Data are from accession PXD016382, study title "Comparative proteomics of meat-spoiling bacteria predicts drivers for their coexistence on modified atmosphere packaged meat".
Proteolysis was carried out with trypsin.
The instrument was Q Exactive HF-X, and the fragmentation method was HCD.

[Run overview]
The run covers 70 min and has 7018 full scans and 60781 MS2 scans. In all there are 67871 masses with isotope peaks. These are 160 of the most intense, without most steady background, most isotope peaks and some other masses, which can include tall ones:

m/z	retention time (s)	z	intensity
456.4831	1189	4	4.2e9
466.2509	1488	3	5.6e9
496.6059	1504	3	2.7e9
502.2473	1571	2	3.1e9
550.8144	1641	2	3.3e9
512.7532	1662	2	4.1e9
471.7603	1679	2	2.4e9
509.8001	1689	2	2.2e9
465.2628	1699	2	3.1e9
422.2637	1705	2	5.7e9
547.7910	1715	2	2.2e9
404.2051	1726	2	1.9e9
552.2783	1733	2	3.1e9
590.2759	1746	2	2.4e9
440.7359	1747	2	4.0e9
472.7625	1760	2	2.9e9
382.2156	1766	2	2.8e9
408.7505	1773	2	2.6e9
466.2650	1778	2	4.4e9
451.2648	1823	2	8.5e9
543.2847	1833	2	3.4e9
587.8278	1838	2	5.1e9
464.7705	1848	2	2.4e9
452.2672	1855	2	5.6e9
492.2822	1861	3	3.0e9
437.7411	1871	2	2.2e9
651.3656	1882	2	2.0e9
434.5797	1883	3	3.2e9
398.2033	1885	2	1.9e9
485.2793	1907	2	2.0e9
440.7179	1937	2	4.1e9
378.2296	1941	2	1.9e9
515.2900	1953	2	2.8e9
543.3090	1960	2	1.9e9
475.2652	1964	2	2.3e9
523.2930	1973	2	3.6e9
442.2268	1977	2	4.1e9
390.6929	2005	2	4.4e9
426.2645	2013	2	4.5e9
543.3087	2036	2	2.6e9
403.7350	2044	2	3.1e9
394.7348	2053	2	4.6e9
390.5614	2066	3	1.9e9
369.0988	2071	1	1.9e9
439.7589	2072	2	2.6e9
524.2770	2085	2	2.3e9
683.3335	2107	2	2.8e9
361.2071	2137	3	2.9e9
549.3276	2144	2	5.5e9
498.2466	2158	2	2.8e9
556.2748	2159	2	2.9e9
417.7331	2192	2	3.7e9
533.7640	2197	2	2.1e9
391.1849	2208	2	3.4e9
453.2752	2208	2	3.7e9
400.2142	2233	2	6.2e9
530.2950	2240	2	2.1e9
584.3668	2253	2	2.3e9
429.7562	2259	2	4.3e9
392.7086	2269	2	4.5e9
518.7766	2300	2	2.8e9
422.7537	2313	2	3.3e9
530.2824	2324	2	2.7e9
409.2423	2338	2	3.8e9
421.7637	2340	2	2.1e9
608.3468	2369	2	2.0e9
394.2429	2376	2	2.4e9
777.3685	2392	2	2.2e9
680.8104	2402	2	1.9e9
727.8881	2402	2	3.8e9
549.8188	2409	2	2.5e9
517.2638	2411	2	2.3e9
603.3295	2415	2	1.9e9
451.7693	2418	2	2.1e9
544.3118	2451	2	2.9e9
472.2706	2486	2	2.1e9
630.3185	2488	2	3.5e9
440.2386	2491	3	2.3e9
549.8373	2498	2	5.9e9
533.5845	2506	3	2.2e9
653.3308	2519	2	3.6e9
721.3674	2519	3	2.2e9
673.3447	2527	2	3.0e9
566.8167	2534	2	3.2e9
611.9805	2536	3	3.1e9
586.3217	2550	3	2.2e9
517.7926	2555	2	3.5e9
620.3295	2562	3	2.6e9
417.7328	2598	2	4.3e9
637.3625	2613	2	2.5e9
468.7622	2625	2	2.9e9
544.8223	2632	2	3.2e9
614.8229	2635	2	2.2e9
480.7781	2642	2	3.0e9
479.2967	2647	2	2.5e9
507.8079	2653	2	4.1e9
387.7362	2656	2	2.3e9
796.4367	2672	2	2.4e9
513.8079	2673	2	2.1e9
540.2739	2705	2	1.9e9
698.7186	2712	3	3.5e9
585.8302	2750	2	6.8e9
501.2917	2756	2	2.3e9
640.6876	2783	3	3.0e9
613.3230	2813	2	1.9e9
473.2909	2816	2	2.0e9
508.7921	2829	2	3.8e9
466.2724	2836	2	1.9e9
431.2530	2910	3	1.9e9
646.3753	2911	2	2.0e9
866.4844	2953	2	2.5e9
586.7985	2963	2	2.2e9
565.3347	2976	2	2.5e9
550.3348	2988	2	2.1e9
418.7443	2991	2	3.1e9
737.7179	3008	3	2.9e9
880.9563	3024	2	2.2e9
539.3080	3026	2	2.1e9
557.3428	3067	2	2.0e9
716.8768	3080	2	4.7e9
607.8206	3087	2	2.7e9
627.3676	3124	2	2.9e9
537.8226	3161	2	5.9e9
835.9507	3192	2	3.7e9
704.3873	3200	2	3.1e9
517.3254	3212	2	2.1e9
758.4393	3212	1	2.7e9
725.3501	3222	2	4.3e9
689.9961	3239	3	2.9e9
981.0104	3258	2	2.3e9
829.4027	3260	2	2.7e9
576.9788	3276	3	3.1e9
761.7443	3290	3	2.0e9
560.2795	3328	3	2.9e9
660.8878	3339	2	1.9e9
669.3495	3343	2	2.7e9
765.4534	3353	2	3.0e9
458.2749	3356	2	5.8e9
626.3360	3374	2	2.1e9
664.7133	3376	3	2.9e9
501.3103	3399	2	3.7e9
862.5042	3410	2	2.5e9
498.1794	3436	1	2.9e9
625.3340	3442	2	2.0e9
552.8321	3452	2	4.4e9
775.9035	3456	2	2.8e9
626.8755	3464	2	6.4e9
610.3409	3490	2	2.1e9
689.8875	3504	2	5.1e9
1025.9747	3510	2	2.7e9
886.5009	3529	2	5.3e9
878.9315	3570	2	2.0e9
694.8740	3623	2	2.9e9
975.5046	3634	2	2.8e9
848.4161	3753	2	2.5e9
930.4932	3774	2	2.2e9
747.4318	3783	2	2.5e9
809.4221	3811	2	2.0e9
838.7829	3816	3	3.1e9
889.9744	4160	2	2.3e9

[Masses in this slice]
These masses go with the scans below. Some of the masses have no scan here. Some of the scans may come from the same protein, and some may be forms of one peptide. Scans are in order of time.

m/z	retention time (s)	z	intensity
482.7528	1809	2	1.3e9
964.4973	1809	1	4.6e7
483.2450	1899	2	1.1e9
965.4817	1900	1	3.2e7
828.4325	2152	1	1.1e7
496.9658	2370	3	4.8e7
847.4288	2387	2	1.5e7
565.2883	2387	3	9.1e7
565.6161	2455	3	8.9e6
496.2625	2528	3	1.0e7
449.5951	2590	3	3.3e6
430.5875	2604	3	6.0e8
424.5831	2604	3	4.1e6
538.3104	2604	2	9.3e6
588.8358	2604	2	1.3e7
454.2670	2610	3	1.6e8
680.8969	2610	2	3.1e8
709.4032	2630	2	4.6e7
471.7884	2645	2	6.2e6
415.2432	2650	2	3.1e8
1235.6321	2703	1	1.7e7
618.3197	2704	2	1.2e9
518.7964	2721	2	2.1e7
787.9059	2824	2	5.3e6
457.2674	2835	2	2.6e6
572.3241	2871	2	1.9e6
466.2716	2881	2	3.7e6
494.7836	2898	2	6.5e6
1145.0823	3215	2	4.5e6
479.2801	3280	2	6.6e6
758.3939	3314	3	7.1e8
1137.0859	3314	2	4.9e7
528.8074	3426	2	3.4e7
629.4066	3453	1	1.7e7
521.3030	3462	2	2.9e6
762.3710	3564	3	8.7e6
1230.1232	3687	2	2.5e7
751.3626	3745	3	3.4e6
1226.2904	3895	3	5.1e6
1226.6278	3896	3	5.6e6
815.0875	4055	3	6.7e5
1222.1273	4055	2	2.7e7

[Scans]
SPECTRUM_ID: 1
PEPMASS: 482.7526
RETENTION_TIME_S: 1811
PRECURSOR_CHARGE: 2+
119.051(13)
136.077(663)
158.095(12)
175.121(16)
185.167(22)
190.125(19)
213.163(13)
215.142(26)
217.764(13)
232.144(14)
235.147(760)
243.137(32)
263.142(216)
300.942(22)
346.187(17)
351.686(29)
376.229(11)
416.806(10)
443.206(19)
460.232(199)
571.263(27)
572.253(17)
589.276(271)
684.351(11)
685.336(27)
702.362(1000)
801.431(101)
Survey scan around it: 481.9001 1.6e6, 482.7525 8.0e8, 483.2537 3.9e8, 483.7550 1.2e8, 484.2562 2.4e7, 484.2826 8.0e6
Candidates:
1. YVLENNGR, probability 99%
Protein: Phosphoglycerate kinase (pgk, A0AB35G0F9)
Labelled peaks:
mz,ion
136.077,immonium Y
158.095,y(1)-NH3
175.121,y(1)
185.167,internal VL-CO
213.163,internal VL
215.142,internal LE-CO
232.144,y(2)
235.147,a(2)
243.137,internal LE
263.142,b(2)
346.187,y(3)
351.686,y(6)++
376.229,b(3)
443.206,y(4)-NH3
460.232,y(4)
571.263,y(5)-H2O
572.253,y(5)-NH3
589.276,y(5)
684.351,y(6)-H2O
685.336,y(6)-NH3
702.362,y(6)
801.431,y(7)

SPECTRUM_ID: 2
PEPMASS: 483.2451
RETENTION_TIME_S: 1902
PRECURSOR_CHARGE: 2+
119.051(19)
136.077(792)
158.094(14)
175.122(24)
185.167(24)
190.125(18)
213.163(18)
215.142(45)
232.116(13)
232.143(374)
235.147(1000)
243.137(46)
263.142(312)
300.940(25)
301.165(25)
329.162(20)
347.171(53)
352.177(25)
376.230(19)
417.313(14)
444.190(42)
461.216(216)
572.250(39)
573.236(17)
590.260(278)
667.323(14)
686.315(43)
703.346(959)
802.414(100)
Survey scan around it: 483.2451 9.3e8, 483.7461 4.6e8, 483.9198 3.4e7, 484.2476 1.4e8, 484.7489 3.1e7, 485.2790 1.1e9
Relative to scan 1, the neutral mass is about 0.99 Da heavier. Recurring here: that scan's b(2), b(3), y(1) and y(2). Shifted by that mass, divided by the ion's charge: scan 1's y(3) to 347.171, y(4) to 461.216, y(5) to 590.260, y(6) to 703.346, y(6)++ to 352.177.
Candidates:
1. YVLENN(+0.98)GR, probability 99%
Protein: Phosphoglycerate kinase (pgk, A0AB35G0F9)
Labelled peaks:
mz,ion
136.077,immonium Y
158.094,y(1)-NH3
175.122,y(1)
185.167,internal VL-CO
213.163,internal VL
215.142,internal LE-CO
232.143,y(2)
235.147,a(2)
243.137,internal LE
263.142,b(2)
329.162,y(3)-H2O
347.171,y(3)
352.177,y(6)++
376.230,b(3)
444.190,y(4)-NH3
461.216,y(4)
572.250,y(5)-H2O
573.236,y(5)-NH3
590.260,y(5)
686.315,y(6)-NH3
703.346,y(6)
802.414,y(7)

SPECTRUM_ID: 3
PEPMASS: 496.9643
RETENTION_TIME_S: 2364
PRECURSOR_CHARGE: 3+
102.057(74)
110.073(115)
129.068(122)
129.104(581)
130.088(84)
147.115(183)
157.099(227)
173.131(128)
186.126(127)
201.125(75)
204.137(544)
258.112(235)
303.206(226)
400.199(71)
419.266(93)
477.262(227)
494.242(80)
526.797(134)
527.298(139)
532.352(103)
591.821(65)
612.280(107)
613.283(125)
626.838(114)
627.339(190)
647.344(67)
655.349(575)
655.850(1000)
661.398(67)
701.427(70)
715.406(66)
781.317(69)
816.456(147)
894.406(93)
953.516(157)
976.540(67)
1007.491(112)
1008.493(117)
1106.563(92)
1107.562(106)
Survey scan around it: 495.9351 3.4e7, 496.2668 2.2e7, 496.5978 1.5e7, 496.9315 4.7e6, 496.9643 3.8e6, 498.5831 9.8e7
Candidates:
1. AKLTVSDLELSGKK, probability 90%
Protein: Phosphoglycerate kinase (pgk, A0AB35G0F9)
Labelled peaks:
mz,ion
102.057,immonium E
129.104,y(1)-H2O
130.088,y(1)-NH3
147.115,y(1)
419.266,y(4)
527.298,b(10)-NH3++
532.352,y(5)
661.398,y(6)
715.406,b(7)
976.540,y(9)

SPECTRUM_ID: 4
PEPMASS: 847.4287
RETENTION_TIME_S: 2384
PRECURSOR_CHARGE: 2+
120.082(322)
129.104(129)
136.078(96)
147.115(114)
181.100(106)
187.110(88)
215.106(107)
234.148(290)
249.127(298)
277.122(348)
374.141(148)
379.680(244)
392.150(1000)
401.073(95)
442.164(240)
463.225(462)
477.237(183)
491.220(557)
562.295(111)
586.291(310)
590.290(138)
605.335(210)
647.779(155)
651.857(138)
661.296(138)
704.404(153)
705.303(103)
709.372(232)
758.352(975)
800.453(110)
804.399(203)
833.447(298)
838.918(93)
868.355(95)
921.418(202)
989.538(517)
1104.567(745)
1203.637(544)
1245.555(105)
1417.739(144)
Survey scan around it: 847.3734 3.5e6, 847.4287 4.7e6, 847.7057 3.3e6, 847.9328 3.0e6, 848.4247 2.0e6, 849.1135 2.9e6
Candidates:
1. FEDVVDGVEVKNESK, probability 99%
Protein: Phosphoglycerate kinase (pgk, A0AB35G0F9)
Labelled peaks:
mz,ion
120.082,immonium F
129.104,y(1)-H2O
147.115,y(1)
187.110,internal DV-CO
215.106,internal DV
234.148,y(2)
249.127,a(2)
277.122,b(2)
374.141,b(3)-H2O
392.150,b(3)
463.225,a(4)
477.237,y(4)
491.220,b(4)
562.295,a(5)
590.290,b(5)
605.335,y(5)
651.857,y(12)++
704.404,y(6)
709.372,y(13)++
833.447,y(7)
838.918,p-NH3++
989.538,y(9)
1104.567,y(10)
1203.637,y(11)
1417.739,y(13)
Probable co-eluting peptide: GKDFQDLPDNDPEM(+15.99)YPGGENER, 3+, precursor 847.04. Ions: y(6) 661.296, y(7) 758.352, b(7) 804.399, y(8) 921.418, b(11) 1245.555

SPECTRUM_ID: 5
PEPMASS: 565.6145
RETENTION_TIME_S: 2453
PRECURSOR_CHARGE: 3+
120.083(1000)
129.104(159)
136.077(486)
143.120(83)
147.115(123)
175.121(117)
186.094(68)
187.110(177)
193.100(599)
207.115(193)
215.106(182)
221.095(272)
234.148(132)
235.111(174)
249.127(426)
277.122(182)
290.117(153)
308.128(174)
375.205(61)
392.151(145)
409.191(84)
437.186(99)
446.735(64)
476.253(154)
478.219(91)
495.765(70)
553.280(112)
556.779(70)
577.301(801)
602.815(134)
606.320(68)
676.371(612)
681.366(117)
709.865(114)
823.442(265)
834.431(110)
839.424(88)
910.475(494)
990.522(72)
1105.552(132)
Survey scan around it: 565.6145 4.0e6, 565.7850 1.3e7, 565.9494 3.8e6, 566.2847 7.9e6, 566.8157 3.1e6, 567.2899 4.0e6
Relative to scan 4, the neutral mass is about 0.98 Da heavier. Recurring here: that scan's b(2), b(3), y(1) and y(2). Moved by the same mass: that scan's y(4) to 478.219, y(5) to 606.320, y(7) to 834.431, y(9) to 990.522, y(10) to 1105.552.
Candidates:
1. FEDVVDGVEVKN(+0.98)ESK, probability 98%
Protein: Phosphoglycerate kinase (pgk, A0AB35G0F9)
Labelled peaks:
mz,ion
120.083,immonium F
129.104,y(1)-H2O
147.115,y(1)
234.148,y(2)
249.127,a(2)
277.122,b(2)
392.151,b(3)
478.219,y(4)
495.765,y(9)++
553.280,y(10)++
602.815,y(11)++
606.320,y(5)
709.865,y(13)++
834.431,y(7)
990.522,y(9)
1105.552,y(10)

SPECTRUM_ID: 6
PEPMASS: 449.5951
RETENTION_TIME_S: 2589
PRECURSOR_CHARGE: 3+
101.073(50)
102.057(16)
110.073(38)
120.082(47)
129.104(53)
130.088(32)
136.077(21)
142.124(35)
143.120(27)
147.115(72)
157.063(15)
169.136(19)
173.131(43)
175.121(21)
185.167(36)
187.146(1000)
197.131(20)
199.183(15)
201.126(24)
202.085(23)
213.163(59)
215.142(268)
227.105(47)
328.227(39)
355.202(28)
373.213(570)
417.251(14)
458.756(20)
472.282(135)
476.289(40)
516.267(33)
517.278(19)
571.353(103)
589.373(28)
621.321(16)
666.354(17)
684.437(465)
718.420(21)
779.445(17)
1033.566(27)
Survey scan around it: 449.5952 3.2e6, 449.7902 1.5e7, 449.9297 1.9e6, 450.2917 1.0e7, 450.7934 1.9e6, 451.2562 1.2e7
Candidates:
1. LTVSDLELSGK(+57.02)K, probability 70%
2. none of these, probability 30%
Protein: Phosphoglycerate kinase (pgk, A0AB35G0F9), if the peptide is right
Labelled peaks:
mz,ion
102.057,immonium E
129.104,y(1)-H2O
130.088,y(1)-NH3
147.115,y(1)
173.131,internal TV-CO
187.146,a(2)
197.131,b(2)-H2O
201.126,internal TV
215.142,b(2)
476.289,y(4)
589.373,y(5)
718.420,y(6)
1033.566,y(9)

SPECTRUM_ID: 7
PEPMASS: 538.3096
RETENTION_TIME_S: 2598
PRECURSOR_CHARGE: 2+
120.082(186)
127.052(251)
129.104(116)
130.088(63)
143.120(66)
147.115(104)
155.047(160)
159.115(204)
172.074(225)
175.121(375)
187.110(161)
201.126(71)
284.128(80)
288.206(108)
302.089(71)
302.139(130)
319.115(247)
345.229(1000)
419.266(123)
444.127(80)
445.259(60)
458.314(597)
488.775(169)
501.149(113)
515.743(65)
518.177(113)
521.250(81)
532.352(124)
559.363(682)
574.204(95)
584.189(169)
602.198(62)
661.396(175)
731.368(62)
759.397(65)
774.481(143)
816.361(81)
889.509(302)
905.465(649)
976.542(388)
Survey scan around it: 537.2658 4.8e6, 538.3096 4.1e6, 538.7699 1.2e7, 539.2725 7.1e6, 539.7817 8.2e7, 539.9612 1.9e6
Compared with scan 3, this peptide measures about 413.27 Da lighter. Recurring here: scan 3's y(1), y(4), y(5), y(6) and y(9). Shifted by that mass: that scan's b(7) to 302.139 (b(3) here).
Candidates:
1. VSDLELSGKK, probability 99%
Protein: Phosphoglycerate kinase (pgk, A0AB35G0F9)
Labelled peaks:
mz,ion
129.104,y(1)-H2O
130.088,y(1)-NH3
147.115,y(1)
159.115,a(2)
187.110,b(2)
284.128,b(3)-H2O
302.139,b(3)
419.266,y(4)
445.259,y(8)++
488.775,y(9)++
532.352,y(5)
661.396,y(6)
774.481,y(7)
889.509,y(8)
976.542,y(9)

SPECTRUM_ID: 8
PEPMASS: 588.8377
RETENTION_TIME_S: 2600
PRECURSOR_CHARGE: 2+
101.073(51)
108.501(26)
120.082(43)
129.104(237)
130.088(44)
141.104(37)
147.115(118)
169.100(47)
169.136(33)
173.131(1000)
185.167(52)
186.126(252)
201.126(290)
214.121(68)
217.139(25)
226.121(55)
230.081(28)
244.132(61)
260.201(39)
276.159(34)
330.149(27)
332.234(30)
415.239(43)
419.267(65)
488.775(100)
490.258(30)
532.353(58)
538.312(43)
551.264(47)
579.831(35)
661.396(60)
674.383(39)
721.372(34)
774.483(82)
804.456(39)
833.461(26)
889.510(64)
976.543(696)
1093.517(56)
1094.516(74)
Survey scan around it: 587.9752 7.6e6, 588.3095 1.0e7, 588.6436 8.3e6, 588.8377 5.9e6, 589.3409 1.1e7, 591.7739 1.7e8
Compared with scan 7, this peptide measures about 101.06 Da heavier. The two peak together, so the shorter may have broken off the longer in the ion source. Shared peaks include that scan's y(1), y(4), y(5), y(6), y(7), y(8), y(9) and y(9)++.
Candidates:
1. TVSDLELSGKK, probability 99%
Protein: Phosphoglycerate kinase (pgk, A0AB35G0F9)
Labelled peaks:
mz,ion
129.104,y(1)-H2O
130.088,y(1)-NH3
147.115,y(1)
173.131,a(2)
186.126,internal GK
201.126,b(2)
332.234,y(3)
419.267,y(4)
488.775,y(9)++
532.353,y(5)
538.312,y(10)++
579.831,p-H2O++
661.396,y(6)
774.483,y(7)
889.510,y(8)
976.543,y(9)

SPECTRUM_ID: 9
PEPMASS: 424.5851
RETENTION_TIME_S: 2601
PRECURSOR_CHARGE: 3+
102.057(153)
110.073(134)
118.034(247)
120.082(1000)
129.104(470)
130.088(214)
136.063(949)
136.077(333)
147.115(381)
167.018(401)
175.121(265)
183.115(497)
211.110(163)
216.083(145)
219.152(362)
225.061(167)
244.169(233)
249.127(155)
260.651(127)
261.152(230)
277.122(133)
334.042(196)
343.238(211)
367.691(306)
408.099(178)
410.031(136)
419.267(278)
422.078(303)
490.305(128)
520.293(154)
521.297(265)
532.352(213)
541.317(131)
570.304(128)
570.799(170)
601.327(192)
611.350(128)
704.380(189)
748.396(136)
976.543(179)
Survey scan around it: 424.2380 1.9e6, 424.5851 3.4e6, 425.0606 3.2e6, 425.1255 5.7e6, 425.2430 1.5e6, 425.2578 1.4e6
Candidates:
1. LT(-18.01)VSDLELSGKK, probability 35%
2. none of these, probability 65%
Protein: Phosphoglycerate kinase (pgk, A0AB35G0F9), if the peptide is right
Labelled peaks:
mz,ion
102.057,immonium E
129.104,y(1)-H2O
130.088,y(1)-NH3
147.115,y(1)
419.267,y(4)
532.352,y(5)
611.350,b(6)
976.543,y(9)

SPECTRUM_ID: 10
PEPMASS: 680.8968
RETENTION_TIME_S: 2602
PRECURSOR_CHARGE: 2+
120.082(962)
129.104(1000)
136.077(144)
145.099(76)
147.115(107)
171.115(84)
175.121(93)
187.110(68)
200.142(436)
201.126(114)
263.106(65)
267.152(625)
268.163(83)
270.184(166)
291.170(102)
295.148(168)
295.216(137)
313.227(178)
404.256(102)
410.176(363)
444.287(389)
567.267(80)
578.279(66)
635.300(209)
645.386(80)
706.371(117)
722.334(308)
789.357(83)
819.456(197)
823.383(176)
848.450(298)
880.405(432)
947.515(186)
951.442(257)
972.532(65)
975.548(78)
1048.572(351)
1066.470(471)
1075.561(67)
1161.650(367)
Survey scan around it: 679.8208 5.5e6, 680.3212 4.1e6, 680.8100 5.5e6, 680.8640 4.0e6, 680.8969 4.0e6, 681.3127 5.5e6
Compared with scan 3, this peptide measures about 128.09 Da lighter. Recurring here: scan 3's y(1). Shifted by that mass: scan 3's y(4) to 291.170 (y(3) here), y(5) to 404.256 (y(4) here), y(9) to 848.450 (y(8) here).
Candidates:
1. AKLTVSDLELSGK, probability 99%
Protein: Phosphoglycerate kinase (pgk, A0AB35G0F9)
Labelled peaks:
mz,ion
129.104,y(1)-H2O
147.115,y(1)
187.110,y(2)-NH3
200.142,b(2)
291.170,y(3)
295.216,b(3)-H2O
313.227,b(3)
404.256,y(4)
848.450,y(8)
947.515,y(9)
1048.572,y(10)
1161.650,y(11)
Probable co-eluting peptide: FFDAGTSGGMSGAR, 2+, precursor 680.81. Ions: y(1) 175.121, b(2) 295.148, b(3) 410.176, y(6) 578.279, y(7) 635.300, y(8) 722.334, y(9) 823.383, y(10) 880.405, y(11) 951.442, y(12) 1066.470

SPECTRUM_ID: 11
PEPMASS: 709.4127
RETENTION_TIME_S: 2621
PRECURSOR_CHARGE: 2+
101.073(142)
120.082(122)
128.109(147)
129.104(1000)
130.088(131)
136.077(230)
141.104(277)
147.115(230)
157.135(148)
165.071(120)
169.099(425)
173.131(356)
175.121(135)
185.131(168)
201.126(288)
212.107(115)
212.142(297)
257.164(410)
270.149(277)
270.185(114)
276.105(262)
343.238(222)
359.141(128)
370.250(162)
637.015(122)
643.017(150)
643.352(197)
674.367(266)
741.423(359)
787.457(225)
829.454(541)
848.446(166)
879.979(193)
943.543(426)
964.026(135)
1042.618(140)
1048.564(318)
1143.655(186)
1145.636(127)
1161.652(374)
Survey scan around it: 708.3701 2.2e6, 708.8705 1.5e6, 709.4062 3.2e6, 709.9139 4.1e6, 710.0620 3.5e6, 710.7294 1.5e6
Candidates:
1. AK(+57.02)LTVSDLELSGK, probability 20%
2. (+57.02)-AKLTVSDLELSGK, probability 15%
3. none of these, probability 65%
The fragments leave the site open.
Protein: Phosphoglycerate kinase (pgk, A0AB35G0F9), if the peptide is right
Labelled peaks for the first candidate:
mz,ion
129.104,y(1)-H2O
130.088,y(1)-NH3
147.115,y(1)
257.164,b(2)
370.250,b(3)
848.446,y(8)
1048.564,y(10)
1161.652,y(11)

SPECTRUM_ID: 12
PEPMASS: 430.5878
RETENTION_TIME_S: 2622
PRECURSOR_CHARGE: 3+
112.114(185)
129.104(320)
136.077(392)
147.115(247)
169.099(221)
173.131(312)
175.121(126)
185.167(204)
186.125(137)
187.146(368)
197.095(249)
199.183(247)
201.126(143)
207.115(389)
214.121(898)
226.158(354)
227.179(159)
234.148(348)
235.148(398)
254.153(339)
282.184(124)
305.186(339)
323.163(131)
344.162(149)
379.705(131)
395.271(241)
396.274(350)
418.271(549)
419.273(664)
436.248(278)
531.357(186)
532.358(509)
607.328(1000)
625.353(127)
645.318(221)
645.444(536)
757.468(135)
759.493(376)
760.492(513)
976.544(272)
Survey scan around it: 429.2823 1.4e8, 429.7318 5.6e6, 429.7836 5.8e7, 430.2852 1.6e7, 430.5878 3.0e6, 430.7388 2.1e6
Candidates:
1. LTVSDLELSGKK, probability 60%
2. none of these, probability 40%
Protein: Phosphoglycerate kinase (pgk, A0AB35G0F9), if the peptide is right
Labelled peaks:
mz,ion
147.115,y(1)
187.146,a(2)
201.126,y(4)-H2O++
436.248,y(8)-H2O++
976.544,y(9)

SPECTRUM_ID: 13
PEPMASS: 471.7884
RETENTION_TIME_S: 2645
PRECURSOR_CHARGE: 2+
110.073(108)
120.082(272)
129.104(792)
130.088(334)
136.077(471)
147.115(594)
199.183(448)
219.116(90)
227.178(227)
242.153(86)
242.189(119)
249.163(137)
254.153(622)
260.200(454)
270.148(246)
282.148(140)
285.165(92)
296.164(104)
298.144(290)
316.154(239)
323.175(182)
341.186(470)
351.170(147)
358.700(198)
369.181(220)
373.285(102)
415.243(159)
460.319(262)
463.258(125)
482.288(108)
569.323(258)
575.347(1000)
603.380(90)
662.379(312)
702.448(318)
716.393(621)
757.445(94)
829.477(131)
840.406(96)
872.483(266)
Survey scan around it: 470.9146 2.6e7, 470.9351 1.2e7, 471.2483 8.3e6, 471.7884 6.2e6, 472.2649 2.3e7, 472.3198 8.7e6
Candidates:
1. ILFSHLGR, probability 98%
Protein: Phosphoglycerate kinase (pgk, A0AB35G0F9)
Labelled peaks:
mz,ion
110.073,immonium H
120.082,immonium F
199.183,a(2)
227.178,b(2)
285.165,y(5)++
358.700,y(6)++
415.243,y(7)++
482.288,y(4)
569.323,y(5)
716.393,y(6)
829.477,y(7)

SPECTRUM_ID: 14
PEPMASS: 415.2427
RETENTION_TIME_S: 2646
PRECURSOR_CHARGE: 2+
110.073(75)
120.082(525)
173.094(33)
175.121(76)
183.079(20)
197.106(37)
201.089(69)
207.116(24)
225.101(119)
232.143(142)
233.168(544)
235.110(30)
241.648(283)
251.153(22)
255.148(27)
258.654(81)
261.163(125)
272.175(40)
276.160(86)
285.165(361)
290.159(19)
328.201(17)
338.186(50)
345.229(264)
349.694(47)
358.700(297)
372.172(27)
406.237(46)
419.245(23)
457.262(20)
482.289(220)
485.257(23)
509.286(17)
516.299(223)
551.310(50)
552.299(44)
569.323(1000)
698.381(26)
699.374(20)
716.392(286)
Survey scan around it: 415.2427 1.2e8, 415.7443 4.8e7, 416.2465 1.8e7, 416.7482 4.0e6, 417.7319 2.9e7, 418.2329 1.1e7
Compared with scan 13, this peptide measures about 113.09 Da lighter. Recurring here: that scan's y(4), y(5), y(5)++, y(6) and y(6)++.
Candidates:
1. LFSHLGR, probability 99%
Protein: Phosphoglycerate kinase (pgk, A0AB35G0F9)
Labelled peaks:
mz,ion
110.073,immonium H
120.082,immonium F
175.121,y(1)
197.106,internal SH-CO
207.116,internal FS-CO
225.101,internal SH
232.143,y(2)
233.168,a(2)
235.110,internal FS
241.648,y(4)++
251.153,internal HL
261.163,b(2)
276.160,y(5)-H2O++
285.165,y(5)++
328.201,y(3)-NH3
338.186,internal SHL
345.229,y(3)
349.694,y(6)-H2O++
358.700,y(6)++
372.172,internal FSH
406.237,p-H2O++
457.262,a(4)
482.289,y(4)
485.257,b(4)
551.310,y(5)-H2O
552.299,y(5)-NH3
569.323,y(5)
698.381,y(6)-H2O
716.392,y(6)

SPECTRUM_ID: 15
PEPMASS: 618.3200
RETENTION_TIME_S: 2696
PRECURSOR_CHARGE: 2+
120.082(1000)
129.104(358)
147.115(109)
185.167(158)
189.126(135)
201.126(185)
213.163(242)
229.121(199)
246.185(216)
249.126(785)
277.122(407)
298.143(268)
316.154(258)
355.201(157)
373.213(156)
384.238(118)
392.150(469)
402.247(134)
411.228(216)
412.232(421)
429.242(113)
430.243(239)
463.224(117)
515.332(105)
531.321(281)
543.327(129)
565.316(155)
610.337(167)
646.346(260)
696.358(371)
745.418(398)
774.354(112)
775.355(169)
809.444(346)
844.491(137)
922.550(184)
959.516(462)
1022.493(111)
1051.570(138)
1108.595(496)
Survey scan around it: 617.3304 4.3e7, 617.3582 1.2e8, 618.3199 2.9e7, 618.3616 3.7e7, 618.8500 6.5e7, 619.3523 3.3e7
Compared with scan 4, this peptide measures about 458.22 Da lighter. Recurring here: scan 4's b(2), b(3) and y(1). Shifted by that mass: that scan's y(6) to 246.185 (y(2) here), y(9) to 531.321 (y(5) here), y(10) to 646.346 (y(6) here), y(11) to 745.418 (y(7) here), y(13) to 959.516 (y(9) here).
Candidates:
1. FEDVVDGVEVK, probability 99%
Protein: Phosphoglycerate kinase (pgk, A0AB35G0F9)
Labelled peaks:
mz,ion
120.082,immonium F
129.104,y(1)-H2O
147.115,y(1)
201.126,internal VE-CO
229.121,internal VE
246.185,y(2)
249.126,a(2)
277.122,b(2)
373.213,y(7)++
392.150,b(3)
531.321,y(5)
646.346,y(6)
745.418,y(7)
844.491,y(8)
959.516,y(9)
Probable co-eluting peptide: KGELLMIYNR, 2+, precursor 618.85. Ions: y(4) 565.316, y(5) 696.358, y(6) 809.444, y(8) 1051.570, y(9) 1108.595

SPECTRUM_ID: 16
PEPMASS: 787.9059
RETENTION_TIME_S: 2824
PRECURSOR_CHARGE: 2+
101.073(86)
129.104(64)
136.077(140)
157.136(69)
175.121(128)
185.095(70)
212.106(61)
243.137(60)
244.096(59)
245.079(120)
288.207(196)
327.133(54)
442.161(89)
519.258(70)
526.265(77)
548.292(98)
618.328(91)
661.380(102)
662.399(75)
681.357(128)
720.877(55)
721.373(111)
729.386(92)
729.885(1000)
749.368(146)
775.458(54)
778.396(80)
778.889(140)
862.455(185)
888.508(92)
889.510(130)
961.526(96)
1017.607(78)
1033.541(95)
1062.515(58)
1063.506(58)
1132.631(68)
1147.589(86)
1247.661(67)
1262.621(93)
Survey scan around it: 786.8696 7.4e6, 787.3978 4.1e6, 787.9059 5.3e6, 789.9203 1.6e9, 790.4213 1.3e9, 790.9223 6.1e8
Candidates:
1. ALQDGEVLMVENTR, probability 99%
Protein: Phosphoglycerate kinase (pgk, A0AB35G0F9)
Labelled peaks:
mz,ion
101.073,immonium Q
157.136,a(2)
175.121,y(1)
519.258,y(4)
618.328,y(5)
749.368,y(6)
862.455,y(7)
961.526,y(8)
1147.589,y(10)
1262.621,y(11)

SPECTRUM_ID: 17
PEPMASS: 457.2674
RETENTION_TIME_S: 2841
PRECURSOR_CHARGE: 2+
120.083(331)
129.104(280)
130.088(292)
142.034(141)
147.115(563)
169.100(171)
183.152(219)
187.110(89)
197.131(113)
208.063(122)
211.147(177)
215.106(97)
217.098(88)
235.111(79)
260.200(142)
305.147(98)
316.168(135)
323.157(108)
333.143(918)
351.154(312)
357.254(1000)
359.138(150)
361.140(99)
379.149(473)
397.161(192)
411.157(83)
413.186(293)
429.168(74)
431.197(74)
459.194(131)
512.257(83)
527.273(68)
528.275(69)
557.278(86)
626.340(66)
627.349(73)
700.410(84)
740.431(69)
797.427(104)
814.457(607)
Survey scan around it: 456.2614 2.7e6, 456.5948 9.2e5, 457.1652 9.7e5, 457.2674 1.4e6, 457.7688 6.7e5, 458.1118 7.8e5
Candidates:
1. VD(-18.01)FNVPIK, probability 70%
2. none of these, probability 30%
Protein: Phosphoglycerate kinase (pgk, A0AB35G0F9), if the peptide is right
Labelled peaks:
mz,ion
120.083,immonium F
129.104,y(1)-H2O
130.088,y(1)-NH3
147.115,y(1)
169.100,a(2)
183.152,internal PI-CO
197.131,internal VP
211.147,internal PI
260.200,y(2)
316.168,a(3)
357.254,y(3)
359.138,internal D(-18.01)FN
557.278,b(5)
700.410,y(6)-NH3
797.427,y(7)-NH3
814.457,y(7)

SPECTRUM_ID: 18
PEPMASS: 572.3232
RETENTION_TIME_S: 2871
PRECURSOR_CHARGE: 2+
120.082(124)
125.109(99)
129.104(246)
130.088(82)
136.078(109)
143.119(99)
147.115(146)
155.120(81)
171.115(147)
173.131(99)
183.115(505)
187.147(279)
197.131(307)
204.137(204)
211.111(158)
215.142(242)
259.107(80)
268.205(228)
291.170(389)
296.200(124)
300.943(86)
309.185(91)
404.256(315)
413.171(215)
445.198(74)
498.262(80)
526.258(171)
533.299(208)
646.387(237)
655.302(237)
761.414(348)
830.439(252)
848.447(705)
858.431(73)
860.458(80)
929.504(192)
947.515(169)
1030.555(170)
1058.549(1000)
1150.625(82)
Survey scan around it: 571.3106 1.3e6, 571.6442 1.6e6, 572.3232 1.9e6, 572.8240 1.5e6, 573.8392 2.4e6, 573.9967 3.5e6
Candidates:
1. LT(-18.01)VSDLELSGK, probability 40%
2. LTVS(-18.01)DLELSGK, probability 40%
3. none of these, probability 20%
The fragments leave the site open.
Protein: Phosphoglycerate kinase (pgk, A0AB35G0F9), if the peptide is right
Labelled peaks for the first candidate:
mz,ion
129.104,y(1)-H2O
130.088,y(1)-NH3
147.115,y(1)
155.120,internal T(-18.01)V-CO
183.115,internal T(-18.01)V
197.131,b(2)
204.137,y(2)
268.205,a(3)
291.170,y(3)
296.200,b(3)
404.256,y(4)
445.198,internal SDLE
498.262,b(5)
533.299,y(5)
646.387,y(6)
761.414,y(7)
830.439,y(8)-H2O
848.447,y(8)
929.504,y(9)-H2O
947.515,y(9)
1030.555,y(10)

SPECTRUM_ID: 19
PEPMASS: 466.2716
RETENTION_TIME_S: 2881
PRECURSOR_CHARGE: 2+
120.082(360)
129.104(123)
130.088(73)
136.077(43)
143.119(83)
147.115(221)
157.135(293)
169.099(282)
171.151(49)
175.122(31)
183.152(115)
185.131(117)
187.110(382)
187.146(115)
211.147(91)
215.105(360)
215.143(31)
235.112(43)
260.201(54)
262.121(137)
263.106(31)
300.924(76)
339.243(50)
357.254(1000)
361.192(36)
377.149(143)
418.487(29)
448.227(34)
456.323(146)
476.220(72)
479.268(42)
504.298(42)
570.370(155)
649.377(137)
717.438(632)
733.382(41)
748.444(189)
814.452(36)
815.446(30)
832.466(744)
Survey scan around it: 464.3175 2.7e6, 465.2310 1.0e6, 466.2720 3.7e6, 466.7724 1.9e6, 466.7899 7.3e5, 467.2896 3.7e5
Candidates:
1. VDFNVPIK, probability 99%
Protein: Phosphoglycerate kinase (pgk, A0AB35G0F9)
Labelled peaks:
mz,ion
120.082,immonium F
129.104,y(1)-H2O
130.088,y(1)-NH3
147.115,y(1)
183.152,internal PI-CO
187.110,a(2)
211.147,internal PI
215.105,b(2)
235.112,internal DF-CO
260.201,y(2)
262.121,internal FN
263.106,internal DF
339.243,y(3)-H2O
357.254,y(3)
361.192,internal FNV
377.149,internal DFN
448.227,a(4)
456.323,y(4)
476.220,b(4)
570.370,y(5)
717.438,y(6)
814.452,y(7)-H2O
815.446,y(7)-NH3
832.466,y(7)

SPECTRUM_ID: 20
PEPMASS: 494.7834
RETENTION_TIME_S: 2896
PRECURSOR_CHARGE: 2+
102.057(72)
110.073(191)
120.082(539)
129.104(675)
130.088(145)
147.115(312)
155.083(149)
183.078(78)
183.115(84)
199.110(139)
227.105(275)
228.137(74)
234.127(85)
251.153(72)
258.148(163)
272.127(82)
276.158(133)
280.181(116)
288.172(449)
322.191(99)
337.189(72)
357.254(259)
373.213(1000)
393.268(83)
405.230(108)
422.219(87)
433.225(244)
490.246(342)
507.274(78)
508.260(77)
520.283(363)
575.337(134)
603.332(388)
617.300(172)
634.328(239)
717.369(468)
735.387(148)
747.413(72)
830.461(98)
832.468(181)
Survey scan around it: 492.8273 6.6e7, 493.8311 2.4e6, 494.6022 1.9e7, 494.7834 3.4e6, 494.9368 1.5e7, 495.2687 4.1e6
Candidates:
1. (+57.02)-VDFNVPIK, probability 45%
2. none of these, probability 55%
Protein: Phosphoglycerate kinase (pgk, A0AB35G0F9), if the peptide is right
Labelled peaks:
mz,ion
120.082,immonium F
129.104,a(1)
130.088,y(1)-NH3
147.115,y(1)
272.127,b(2)
357.254,y(3)
832.468,y(7)

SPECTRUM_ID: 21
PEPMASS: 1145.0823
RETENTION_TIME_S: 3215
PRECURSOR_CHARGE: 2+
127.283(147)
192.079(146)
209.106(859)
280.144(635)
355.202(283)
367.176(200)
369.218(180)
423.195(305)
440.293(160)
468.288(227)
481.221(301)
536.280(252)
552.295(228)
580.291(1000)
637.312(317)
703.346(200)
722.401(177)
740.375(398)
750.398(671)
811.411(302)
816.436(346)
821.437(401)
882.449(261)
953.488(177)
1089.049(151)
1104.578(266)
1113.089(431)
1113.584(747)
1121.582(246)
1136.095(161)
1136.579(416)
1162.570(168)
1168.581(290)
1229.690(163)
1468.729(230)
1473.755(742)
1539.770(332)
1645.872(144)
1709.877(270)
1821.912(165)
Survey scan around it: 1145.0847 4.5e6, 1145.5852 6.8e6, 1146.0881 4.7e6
Candidates:
1. AHASNVGIASNVSQAAAGFLM(+15.99)EK, probability 99%
Protein: Phosphoglycerate kinase (pgk, A0AB35G0F9)
Labelled peaks:
mz,ion
209.106,b(2)
280.144,b(3)
367.176,b(4)
423.195,y(3)
481.221,b(5)
536.280,y(4)
552.295,b(12)-H2O++
580.291,b(6)
637.312,b(7)
722.401,a(8)
740.375,y(6)
750.398,b(8)
811.411,y(7)
821.437,b(9)
882.449,y(8)
953.488,y(9)
1104.578,y(11)-CH4SO
1113.089,p-CH4SO++
1113.584,p-CH4SO++ M+1
1121.582,b(12)
1168.581,y(11)
1468.729,y(14)
1539.770,y(15)
1645.872,y(17)-CH4SO
1709.877,y(17)
Probable co-eluting peptide: IPSAVGYQPTLATEMGQLQER, 2+, precursor 1145.09. Ions: b(4) 369.218, b(5) 468.288, b(8) 816.436, y(10) 1162.570, y(13) 1473.755, y(16) 1821.912

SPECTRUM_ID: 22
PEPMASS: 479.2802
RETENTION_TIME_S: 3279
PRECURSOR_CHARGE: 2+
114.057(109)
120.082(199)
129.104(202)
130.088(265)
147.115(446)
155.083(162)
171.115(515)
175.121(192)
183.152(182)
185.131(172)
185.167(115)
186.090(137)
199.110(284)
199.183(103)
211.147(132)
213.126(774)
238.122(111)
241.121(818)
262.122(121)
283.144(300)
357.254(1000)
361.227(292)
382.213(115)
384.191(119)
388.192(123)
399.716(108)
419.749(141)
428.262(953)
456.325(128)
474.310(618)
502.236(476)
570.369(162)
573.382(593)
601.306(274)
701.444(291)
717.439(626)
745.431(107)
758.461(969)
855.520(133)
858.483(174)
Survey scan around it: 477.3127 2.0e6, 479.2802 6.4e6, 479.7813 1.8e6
Compared with scan 19, the neutral mass is about 26.02 Da heavier. The peaks in common include that scan's y(1), y(3), y(4), y(5) and y(6). Shifted by that mass: that scan's b(2) to 241.121, b(4) to 502.236.
Candidates:
1. (+26.02)-VDFNVPIK, probability 80%
2. none of these, probability 20%
Protein: Phosphoglycerate kinase (pgk, A0AB35G0F9), if the peptide is right
Labelled peaks:
mz,ion
120.082,immonium F
129.104,y(1)-H2O
130.088,y(1)-NH3
147.115,y(1)
183.152,internal PI-CO
211.147,internal PI
213.126,a(2)
241.121,b(2)
262.122,internal FN
357.254,y(3)
388.192,b(3)
456.325,y(4)
502.236,b(4)
570.369,y(5)
601.306,b(5)
717.439,y(6)

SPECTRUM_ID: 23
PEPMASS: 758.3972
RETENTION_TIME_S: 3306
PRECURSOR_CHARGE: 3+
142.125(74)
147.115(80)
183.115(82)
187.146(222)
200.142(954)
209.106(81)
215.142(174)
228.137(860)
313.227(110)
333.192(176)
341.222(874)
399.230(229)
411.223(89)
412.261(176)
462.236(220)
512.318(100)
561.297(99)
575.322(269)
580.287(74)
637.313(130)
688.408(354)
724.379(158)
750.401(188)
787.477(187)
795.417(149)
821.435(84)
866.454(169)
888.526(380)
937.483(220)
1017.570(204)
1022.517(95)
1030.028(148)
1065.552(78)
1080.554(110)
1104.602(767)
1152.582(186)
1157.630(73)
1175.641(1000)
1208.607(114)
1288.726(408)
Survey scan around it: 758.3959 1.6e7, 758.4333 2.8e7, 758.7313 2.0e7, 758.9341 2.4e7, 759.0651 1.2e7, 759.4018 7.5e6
Compared with scan 21, this peptide measures about 15.98 Da lighter. Shared peaks include scan 21's b(2), b(6), b(7), b(8) and b(9). Shifted by that mass: scan 21's y(6) to 724.379, y(7) to 795.417, y(8) to 866.454, y(11) to 1152.582.
Candidates:
1. AHASNVGIASNVSQAAAGFLMEK, probability 90%
Protein: Phosphoglycerate kinase (pgk, A0AB35G0F9)
Labelled peaks:
mz,ion
147.115,y(1)
209.106,b(2)
411.223,b(9)++
561.297,b(12)++
580.287,b(6)
637.313,b(7)
724.379,y(6)
750.401,b(8)
795.417,y(7)
821.435,b(9)
866.454,y(8)
937.483,y(9)
1022.517,b(11)
1065.552,y(10)
1152.582,y(11)
1208.607,b(13)
Probable co-eluting peptide: NLLASETVILETGR, 2+, precursor 758.43. Ions: b(2) 228.137, y(3) 333.192, b(3) 341.222, b(4) 412.261, y(4) 462.236, y(5) 575.322, y(6) 688.408, y(7) 787.477, y(8) 888.526, y(9) 1017.570, y(10) 1104.602, y(11) 1175.641, y(12) 1288.726

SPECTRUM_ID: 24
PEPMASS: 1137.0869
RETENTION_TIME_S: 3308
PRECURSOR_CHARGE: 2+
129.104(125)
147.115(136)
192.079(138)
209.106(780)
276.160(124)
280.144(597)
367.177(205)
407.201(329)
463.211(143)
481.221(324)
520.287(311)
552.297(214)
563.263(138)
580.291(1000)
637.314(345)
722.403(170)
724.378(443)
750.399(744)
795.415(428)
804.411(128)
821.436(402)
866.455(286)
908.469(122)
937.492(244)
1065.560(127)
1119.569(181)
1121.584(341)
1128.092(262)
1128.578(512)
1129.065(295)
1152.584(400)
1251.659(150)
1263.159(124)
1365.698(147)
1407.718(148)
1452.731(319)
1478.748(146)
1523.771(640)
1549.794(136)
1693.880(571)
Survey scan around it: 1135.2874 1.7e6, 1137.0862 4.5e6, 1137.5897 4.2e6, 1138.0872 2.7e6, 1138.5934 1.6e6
The same neutral mass as scan 23, at another charge and at about the same time. The peaks in common include that scan's b(9), y(1), y(6), y(7), y(8), y(9), y(10) and y(11).
Candidates:
1. AHASNVGIASNVSQAAAGFLMEK, probability 99%
Protein: Phosphoglycerate kinase (pgk, A0AB35G0F9)
Labelled peaks:
mz,ion
129.104,y(1)-H2O
147.115,y(1)
209.106,b(2)
276.160,y(2)
280.144,b(3)
367.177,b(4)
407.201,y(3)
463.211,b(5)-H2O
481.221,b(5)
520.287,y(4)
552.297,a(6)
563.263,b(6)-NH3
580.291,b(6)
637.314,b(7)
722.403,a(8)
724.378,y(6)
750.399,b(8)
795.415,y(7)
804.411,b(9)-NH3
821.436,b(9)
866.455,y(8)
908.469,b(10)
937.492,y(9)
1065.560,y(10)
1121.584,b(12)
1128.578,p-NH3++
1152.584,y(11)
1251.659,y(12)
1365.698,y(13)
1407.718,b(15)
1452.731,y(14)
1478.748,b(16)
1523.771,y(15)
1549.794,b(17)
1693.880,y(17)

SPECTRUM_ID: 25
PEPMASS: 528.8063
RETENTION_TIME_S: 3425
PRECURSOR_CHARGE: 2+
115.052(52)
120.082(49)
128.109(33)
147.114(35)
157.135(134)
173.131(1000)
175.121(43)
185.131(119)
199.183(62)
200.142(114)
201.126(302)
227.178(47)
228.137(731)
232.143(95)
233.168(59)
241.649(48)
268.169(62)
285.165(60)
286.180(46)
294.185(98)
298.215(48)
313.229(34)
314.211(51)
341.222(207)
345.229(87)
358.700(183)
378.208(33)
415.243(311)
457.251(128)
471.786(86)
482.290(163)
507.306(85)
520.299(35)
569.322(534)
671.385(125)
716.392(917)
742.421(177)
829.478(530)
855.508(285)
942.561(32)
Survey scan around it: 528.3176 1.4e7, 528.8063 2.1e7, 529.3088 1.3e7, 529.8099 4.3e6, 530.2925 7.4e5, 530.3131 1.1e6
Relative to scan 13, the neutral mass is about 114.04 Da heavier. The peaks in common include that scan's y(4), y(5), y(5)++, y(6), y(6)++, y(7) and y(7)++. Shifted by that mass: that scan's b(2) to 341.222 (b(3) here).
Candidates:
1. (+43.01)-AILFSHLGR, probability 85%
2. none of these, probability 15%
Protein: Phosphoglycerate kinase (pgk, A0AB35G0F9)
Labelled peaks:
mz,ion
115.052,b(1)
120.082,immonium F
175.121,y(1)
199.183,internal IL-CO
200.142,a(2)
227.178,internal IL
228.137,b(2)
232.143,y(2)
241.649,y(4)++
285.165,y(5)++
313.229,a(3)
341.222,b(3)
345.229,y(3)
358.700,y(6)++
415.243,y(7)++
471.786,y(8)++
482.290,y(4)
520.299,p-NH3++
569.322,y(5)
716.392,y(6)
829.478,y(7)
942.561,y(8)

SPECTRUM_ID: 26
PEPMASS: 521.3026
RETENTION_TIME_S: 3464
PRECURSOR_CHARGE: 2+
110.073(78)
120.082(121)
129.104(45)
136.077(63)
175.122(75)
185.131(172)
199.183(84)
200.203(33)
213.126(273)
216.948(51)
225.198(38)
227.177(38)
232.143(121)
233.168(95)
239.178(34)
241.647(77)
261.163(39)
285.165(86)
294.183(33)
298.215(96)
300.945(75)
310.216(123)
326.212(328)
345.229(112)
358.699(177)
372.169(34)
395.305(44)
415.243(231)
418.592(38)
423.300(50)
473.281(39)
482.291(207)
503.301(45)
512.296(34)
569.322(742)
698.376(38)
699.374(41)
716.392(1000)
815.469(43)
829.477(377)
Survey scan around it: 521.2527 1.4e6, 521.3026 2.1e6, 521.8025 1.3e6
Compared with scan 25, this peptide measures about 15.01 Da lighter. Shared peaks include scan 25's y(4), y(4)++, y(5), y(5)++, y(6), y(6)++, y(7) and y(7)++. Shifted by that mass: scan 25's b(2) to 213.126, b(3) to 326.212.
Candidates:
1. (+27.99)-AILFSHLGR, probability 85%
2. none of these, probability 15%
Protein: Phosphoglycerate kinase (pgk, A0AB35G0F9)
Labelled peaks:
mz,ion
110.073,immonium H
120.082,immonium F
175.122,y(1)
185.131,a(2)
199.183,internal IL-CO
213.126,b(2)
227.177,internal IL
232.143,y(2)
233.168,internal LF-CO
241.647,y(4)++
261.163,internal LF
285.165,y(5)++
298.215,a(3)
326.212,b(3)
345.229,y(3)
358.699,y(6)++
372.169,internal FSH
415.243,y(7)++
473.281,b(4)
482.291,y(4)
512.296,p-H2O++
569.322,y(5)
698.376,y(6)-H2O
716.392,y(6)
829.477,y(7)

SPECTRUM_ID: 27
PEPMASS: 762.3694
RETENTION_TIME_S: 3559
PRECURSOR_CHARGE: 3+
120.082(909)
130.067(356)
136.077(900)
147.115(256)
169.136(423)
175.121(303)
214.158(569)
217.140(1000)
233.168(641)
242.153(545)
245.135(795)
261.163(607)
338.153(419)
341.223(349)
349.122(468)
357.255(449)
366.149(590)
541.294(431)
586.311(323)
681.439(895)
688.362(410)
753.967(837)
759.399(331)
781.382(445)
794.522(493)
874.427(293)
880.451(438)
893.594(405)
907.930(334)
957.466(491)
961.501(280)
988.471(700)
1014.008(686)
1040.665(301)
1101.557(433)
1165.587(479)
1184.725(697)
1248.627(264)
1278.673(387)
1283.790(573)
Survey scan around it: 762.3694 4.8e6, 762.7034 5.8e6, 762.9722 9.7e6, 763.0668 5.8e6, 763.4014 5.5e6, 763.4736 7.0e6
Candidates:
1. YW(+15.99)ASLGDDLFINDAFGTAHR, probability 40%
2. none of these, probability 60%
Protein: Phosphoglycerate kinase (pgk, A0AB35G0F9), if the peptide is right
Labelled peaks:
mz,ion
120.082,immonium F
136.077,immonium Y
175.121,y(1)
338.153,a(2)
366.149,b(2)
541.294,y(5)
688.362,y(6)
759.399,y(7)
874.427,y(8)
988.471,y(9)
1101.557,y(10)
1248.627,y(11)

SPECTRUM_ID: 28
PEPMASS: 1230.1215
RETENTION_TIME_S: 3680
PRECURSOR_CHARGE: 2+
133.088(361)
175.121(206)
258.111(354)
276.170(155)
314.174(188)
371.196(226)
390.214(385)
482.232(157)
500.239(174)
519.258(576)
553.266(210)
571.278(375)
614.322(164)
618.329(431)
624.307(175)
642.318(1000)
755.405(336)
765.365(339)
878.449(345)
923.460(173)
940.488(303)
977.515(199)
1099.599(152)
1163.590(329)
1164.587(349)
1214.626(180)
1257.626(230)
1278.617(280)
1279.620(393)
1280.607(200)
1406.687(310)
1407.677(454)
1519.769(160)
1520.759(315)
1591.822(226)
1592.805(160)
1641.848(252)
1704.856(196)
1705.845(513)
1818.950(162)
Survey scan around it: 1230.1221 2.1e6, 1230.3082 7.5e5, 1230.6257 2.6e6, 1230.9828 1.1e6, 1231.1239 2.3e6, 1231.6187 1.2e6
Relative to scan 16, the neutral mass is about 884.43 Da heavier. The peaks in common include scan 16's y(1), y(4) and y(5).
Candidates:
1. GAELEAAINALQDGEVLM(+15.99)VENTR, probability 99%
Protein: Phosphoglycerate kinase (pgk, A0AB35G0F9)
Labelled peaks:
mz,ion
175.121,y(1)
258.111,b(3)
276.170,y(2)
314.174,internal AEL
371.196,b(4)
390.214,y(3)
482.232,b(5)-H2O
500.239,b(5)
519.258,y(4)
553.266,b(6)-H2O
571.278,b(6)
614.322,a(7)
618.329,y(5)
624.307,b(7)-H2O
642.318,b(7)
755.405,b(8)
765.365,y(6)
878.449,y(7)
923.460,b(10)-NH3
940.488,b(10)
977.515,y(8)
1163.590,y(10)
1164.587,y(10) M+1
1278.617,y(11)
1279.620,b(13)-NH3
1406.687,y(12)
1519.769,y(13)
1704.856,y(15)

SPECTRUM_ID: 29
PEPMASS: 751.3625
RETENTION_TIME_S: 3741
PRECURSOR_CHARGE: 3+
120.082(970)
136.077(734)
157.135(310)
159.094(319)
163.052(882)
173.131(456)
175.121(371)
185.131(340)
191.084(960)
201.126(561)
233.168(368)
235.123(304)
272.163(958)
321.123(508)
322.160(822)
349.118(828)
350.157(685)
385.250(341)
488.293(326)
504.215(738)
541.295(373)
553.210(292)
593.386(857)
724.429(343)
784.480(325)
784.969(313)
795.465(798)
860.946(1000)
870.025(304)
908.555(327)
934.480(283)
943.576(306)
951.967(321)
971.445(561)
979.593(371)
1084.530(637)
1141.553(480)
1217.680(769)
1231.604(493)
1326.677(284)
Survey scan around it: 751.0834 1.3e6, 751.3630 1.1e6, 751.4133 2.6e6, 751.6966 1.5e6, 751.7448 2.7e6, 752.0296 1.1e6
Candidates:
1. YWASLGDDLFIN(-17.03)DAFGTAHR, probability 35%
2. none of these, probability 65%
Protein: Phosphoglycerate kinase (pgk, A0AB35G0F9), if the peptide is right
Labelled peaks:
mz,ion
120.082,immonium F
136.077,immonium Y
159.094,immonium W
175.121,y(1)
272.163,internal ASL
322.160,a(2)
350.157,b(2)
541.295,y(5)
951.967,y(18)++
971.445,y(9)
1084.530,y(10)
1231.604,y(11)
1326.677,y(12)-H2O

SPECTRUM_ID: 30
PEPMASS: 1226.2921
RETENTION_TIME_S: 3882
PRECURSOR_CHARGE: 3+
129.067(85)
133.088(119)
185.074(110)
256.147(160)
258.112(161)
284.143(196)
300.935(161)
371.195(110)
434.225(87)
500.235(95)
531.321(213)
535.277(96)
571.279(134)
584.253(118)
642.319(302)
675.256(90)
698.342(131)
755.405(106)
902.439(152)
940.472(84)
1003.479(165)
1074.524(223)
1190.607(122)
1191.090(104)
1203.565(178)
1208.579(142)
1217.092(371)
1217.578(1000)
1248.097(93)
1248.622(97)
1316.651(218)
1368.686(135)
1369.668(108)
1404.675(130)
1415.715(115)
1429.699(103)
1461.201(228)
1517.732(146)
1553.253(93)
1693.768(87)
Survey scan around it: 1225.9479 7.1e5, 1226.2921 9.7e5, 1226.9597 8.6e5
Candidates:
1. GAELEAAINALQDGEVLM(+15.99)VENTRFEDVVDGVEVK picked at isotope +1, probability 90%
Protein: Phosphoglycerate kinase (pgk, A0AB35G0F9)
Labelled peaks:
mz,ion
129.067,b(2)
258.112,b(3)
371.195,b(4)
500.235,b(5)
531.321,y(5)
571.279,b(6)
642.319,b(7)
755.405,b(8)
940.472,b(10)
1190.607,y(21)++
1248.097,y(22)++
1368.686,y(24)++
1461.201,y(26)++
1517.732,y(27)++
1553.253,y(28)++

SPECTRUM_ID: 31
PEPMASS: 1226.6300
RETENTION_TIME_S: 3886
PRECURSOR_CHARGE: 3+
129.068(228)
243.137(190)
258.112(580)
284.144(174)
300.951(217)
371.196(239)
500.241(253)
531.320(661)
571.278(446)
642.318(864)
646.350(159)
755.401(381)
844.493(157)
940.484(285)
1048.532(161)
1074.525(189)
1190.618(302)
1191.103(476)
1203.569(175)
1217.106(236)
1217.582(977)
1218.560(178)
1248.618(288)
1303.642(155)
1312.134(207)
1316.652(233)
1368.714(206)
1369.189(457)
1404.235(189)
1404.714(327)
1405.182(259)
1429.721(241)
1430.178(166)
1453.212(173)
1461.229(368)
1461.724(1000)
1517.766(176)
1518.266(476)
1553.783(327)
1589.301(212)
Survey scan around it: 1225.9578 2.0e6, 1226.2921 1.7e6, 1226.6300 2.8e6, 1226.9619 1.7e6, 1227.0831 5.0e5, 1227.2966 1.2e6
Candidates:
1. GAELEAAINALQDGEVLM(+15.99)VEN(+0.98)TRFEDVVDGVEVK picked at isotope +1, probability 90%
Protein: Phosphoglycerate kinase (pgk, A0AB35G0F9)
Labelled peaks:
mz,ion
129.068,b(2)
243.137,internal EL
258.112,b(3)
371.196,b(4)
500.241,b(5)
531.320,y(5)
571.278,b(6)
642.318,b(7)
646.350,y(6)
755.401,b(8)
844.493,y(8)
940.484,b(10)
1048.532,y(18)++
1191.103,y(21)++
1248.618,y(22)++
1303.642,y(23)-H2O++
1369.189,y(24)++
1404.714,y(25)++
1429.721,y(26)-CH4SO++
1453.212,y(26)-NH3++
1461.724,y(26)++
1518.266,y(27)++
1553.783,y(28)++
1589.301,y(29)++

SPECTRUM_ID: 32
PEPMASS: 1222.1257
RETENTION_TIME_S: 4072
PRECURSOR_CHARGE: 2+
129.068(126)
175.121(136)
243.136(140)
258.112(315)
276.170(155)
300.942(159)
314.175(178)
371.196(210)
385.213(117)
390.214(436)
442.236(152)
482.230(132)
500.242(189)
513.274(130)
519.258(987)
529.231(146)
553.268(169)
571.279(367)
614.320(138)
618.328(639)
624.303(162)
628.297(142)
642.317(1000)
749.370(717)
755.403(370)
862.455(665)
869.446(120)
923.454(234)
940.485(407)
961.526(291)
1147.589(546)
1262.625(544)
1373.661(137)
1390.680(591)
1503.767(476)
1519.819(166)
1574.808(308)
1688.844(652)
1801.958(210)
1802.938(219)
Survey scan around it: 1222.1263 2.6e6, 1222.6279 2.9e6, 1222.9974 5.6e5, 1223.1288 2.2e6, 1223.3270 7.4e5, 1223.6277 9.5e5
Against scan 28, this peptide measures about 15.99 Da lighter. The peaks in common include scan 28's b(7), b(8), b(10), y(1), y(2), y(3), y(4) and y(5). Moved by the same mass: that scan's y(6) to 749.370, y(7) to 862.455, y(8) to 961.526, y(10) to 1147.589, y(11) to 1262.625.
Candidates:
1. GAELEAAINALQDGEVLMVENTR, probability 99%
Protein: Phosphoglycerate kinase (pgk, A0AB35G0F9)
Labelled peaks:
mz,ion
129.068,b(2)
175.121,y(1)
243.136,internal EL
258.112,b(3)
276.170,y(2)
314.175,internal AEL
371.196,b(4)
385.213,internal LEAA
390.214,y(3)
482.230,b(5)-H2O
500.242,b(5)
519.258,y(4)
553.268,b(6)-H2O
571.279,b(6)
614.320,a(7)
618.328,y(5)
624.303,b(7)-H2O
642.317,b(7)
749.370,y(6)
755.403,b(8)
862.455,y(7)
869.446,b(9)
923.454,b(10)-NH3
940.485,b(10)
961.526,y(8)
1147.589,y(10)
1262.625,y(11)
1373.661,y(12)-NH3
1390.680,y(12)
1503.767,y(13)
1574.808,y(14)
1688.844,y(15)

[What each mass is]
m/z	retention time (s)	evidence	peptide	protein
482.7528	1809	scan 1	YVLENNGR	pgk
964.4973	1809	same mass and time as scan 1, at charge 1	YVLENNGR	pgk
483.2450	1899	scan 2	YVLENN(+0.98)GR	pgk
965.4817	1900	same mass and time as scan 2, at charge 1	YVLENN(+0.98)GR	pgk
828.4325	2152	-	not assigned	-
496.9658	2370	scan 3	AKLTVSDLELSGKK	pgk
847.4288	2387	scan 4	FEDVVDGVEVKNESK	pgk
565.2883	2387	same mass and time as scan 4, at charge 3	FEDVVDGVEVKNESK	pgk
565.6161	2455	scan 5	FEDVVDGVEVKN(+0.98)ESK	pgk
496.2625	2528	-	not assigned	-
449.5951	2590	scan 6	LTVSDLELSGK(+57.02)K (uncertain)	pgk, if the peptide is right
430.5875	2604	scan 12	LTVSDLELSGKK (uncertain)	pgk, if the peptide is right
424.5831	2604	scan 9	LT(-18.01)VSDLELSGKK (only a guess)	pgk, if the peptide is right
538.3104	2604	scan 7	VSDLELSGKK	pgk
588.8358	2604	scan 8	TVSDLELSGKK	pgk
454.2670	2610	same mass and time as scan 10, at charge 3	AKLTVSDLELSGK	pgk
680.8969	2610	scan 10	AKLTVSDLELSGK	pgk
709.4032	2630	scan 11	AK(+57.02)LTVSDLELSGK (only a guess)	pgk, if the peptide is right
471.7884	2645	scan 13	ILFSHLGR	pgk
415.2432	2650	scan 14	LFSHLGR	pgk
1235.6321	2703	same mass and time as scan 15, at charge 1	FEDVVDGVEVK	pgk
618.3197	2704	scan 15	FEDVVDGVEVK	pgk
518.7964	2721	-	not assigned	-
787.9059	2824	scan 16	ALQDGEVLMVENTR	pgk
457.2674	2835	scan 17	VD(-18.01)FNVPIK (uncertain)	pgk, if the peptide is right
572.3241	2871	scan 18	LT(-18.01)VSDLELSGK (only a guess)	pgk, if the peptide is right
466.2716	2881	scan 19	VDFNVPIK	pgk
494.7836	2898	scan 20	(+57.02)-VDFNVPIK (only a guess)	pgk, if the peptide is right
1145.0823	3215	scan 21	AHASNVGIASNVSQAAAGFLM(+15.99)EK	pgk
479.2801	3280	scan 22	(+26.02)-VDFNVPIK (uncertain)	pgk, if the peptide is right
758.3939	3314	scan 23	AHASNVGIASNVSQAAAGFLMEK	pgk
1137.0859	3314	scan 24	AHASNVGIASNVSQAAAGFLMEK	pgk
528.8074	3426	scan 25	(+43.01)-AILFSHLGR	pgk
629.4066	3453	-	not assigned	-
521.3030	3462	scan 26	(+27.99)-AILFSHLGR	pgk
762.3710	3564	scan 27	YW(+15.99)ASLGDDLFINDAFGTAHR (only a guess)	pgk, if the peptide is right
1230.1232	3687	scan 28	GAELEAAINALQDGEVLM(+15.99)VENTR	pgk
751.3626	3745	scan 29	YWASLGDDLFIN(-17.03)DAFGTAHR (only a guess)	pgk, if the peptide is right
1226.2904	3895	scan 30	GAELEAAINALQDGEVLM(+15.99)VENTRFEDVVDGVEVK picked at isotope +1	pgk
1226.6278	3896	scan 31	GAELEAAINALQDGEVLM(+15.99)VEN(+0.98)TRFEDVVDGVEVK picked at isotope +1	pgk
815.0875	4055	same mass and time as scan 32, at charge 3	GAELEAAINALQDGEVLMVENTR	pgk
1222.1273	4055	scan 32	GAELEAAINALQDGEVLMVENTR	pgk

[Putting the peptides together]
- Scans 1, 2, 3, 4, 5, 7, 8, 10, 13, 14, 15, 16, 19, 21, 23, 24, 25, 26, 28, 30, 31 and 32: 15 peptides of Phosphoglycerate kinase (pgk, A0AB35G0F9). These scans cover residues 2-15, 20-27, 46-62, 97-134 and 162-184 of its 405 residues. Scans 6, 9, 11, 12, 17, 18, 20, 22, 27 and 29 may belong here too.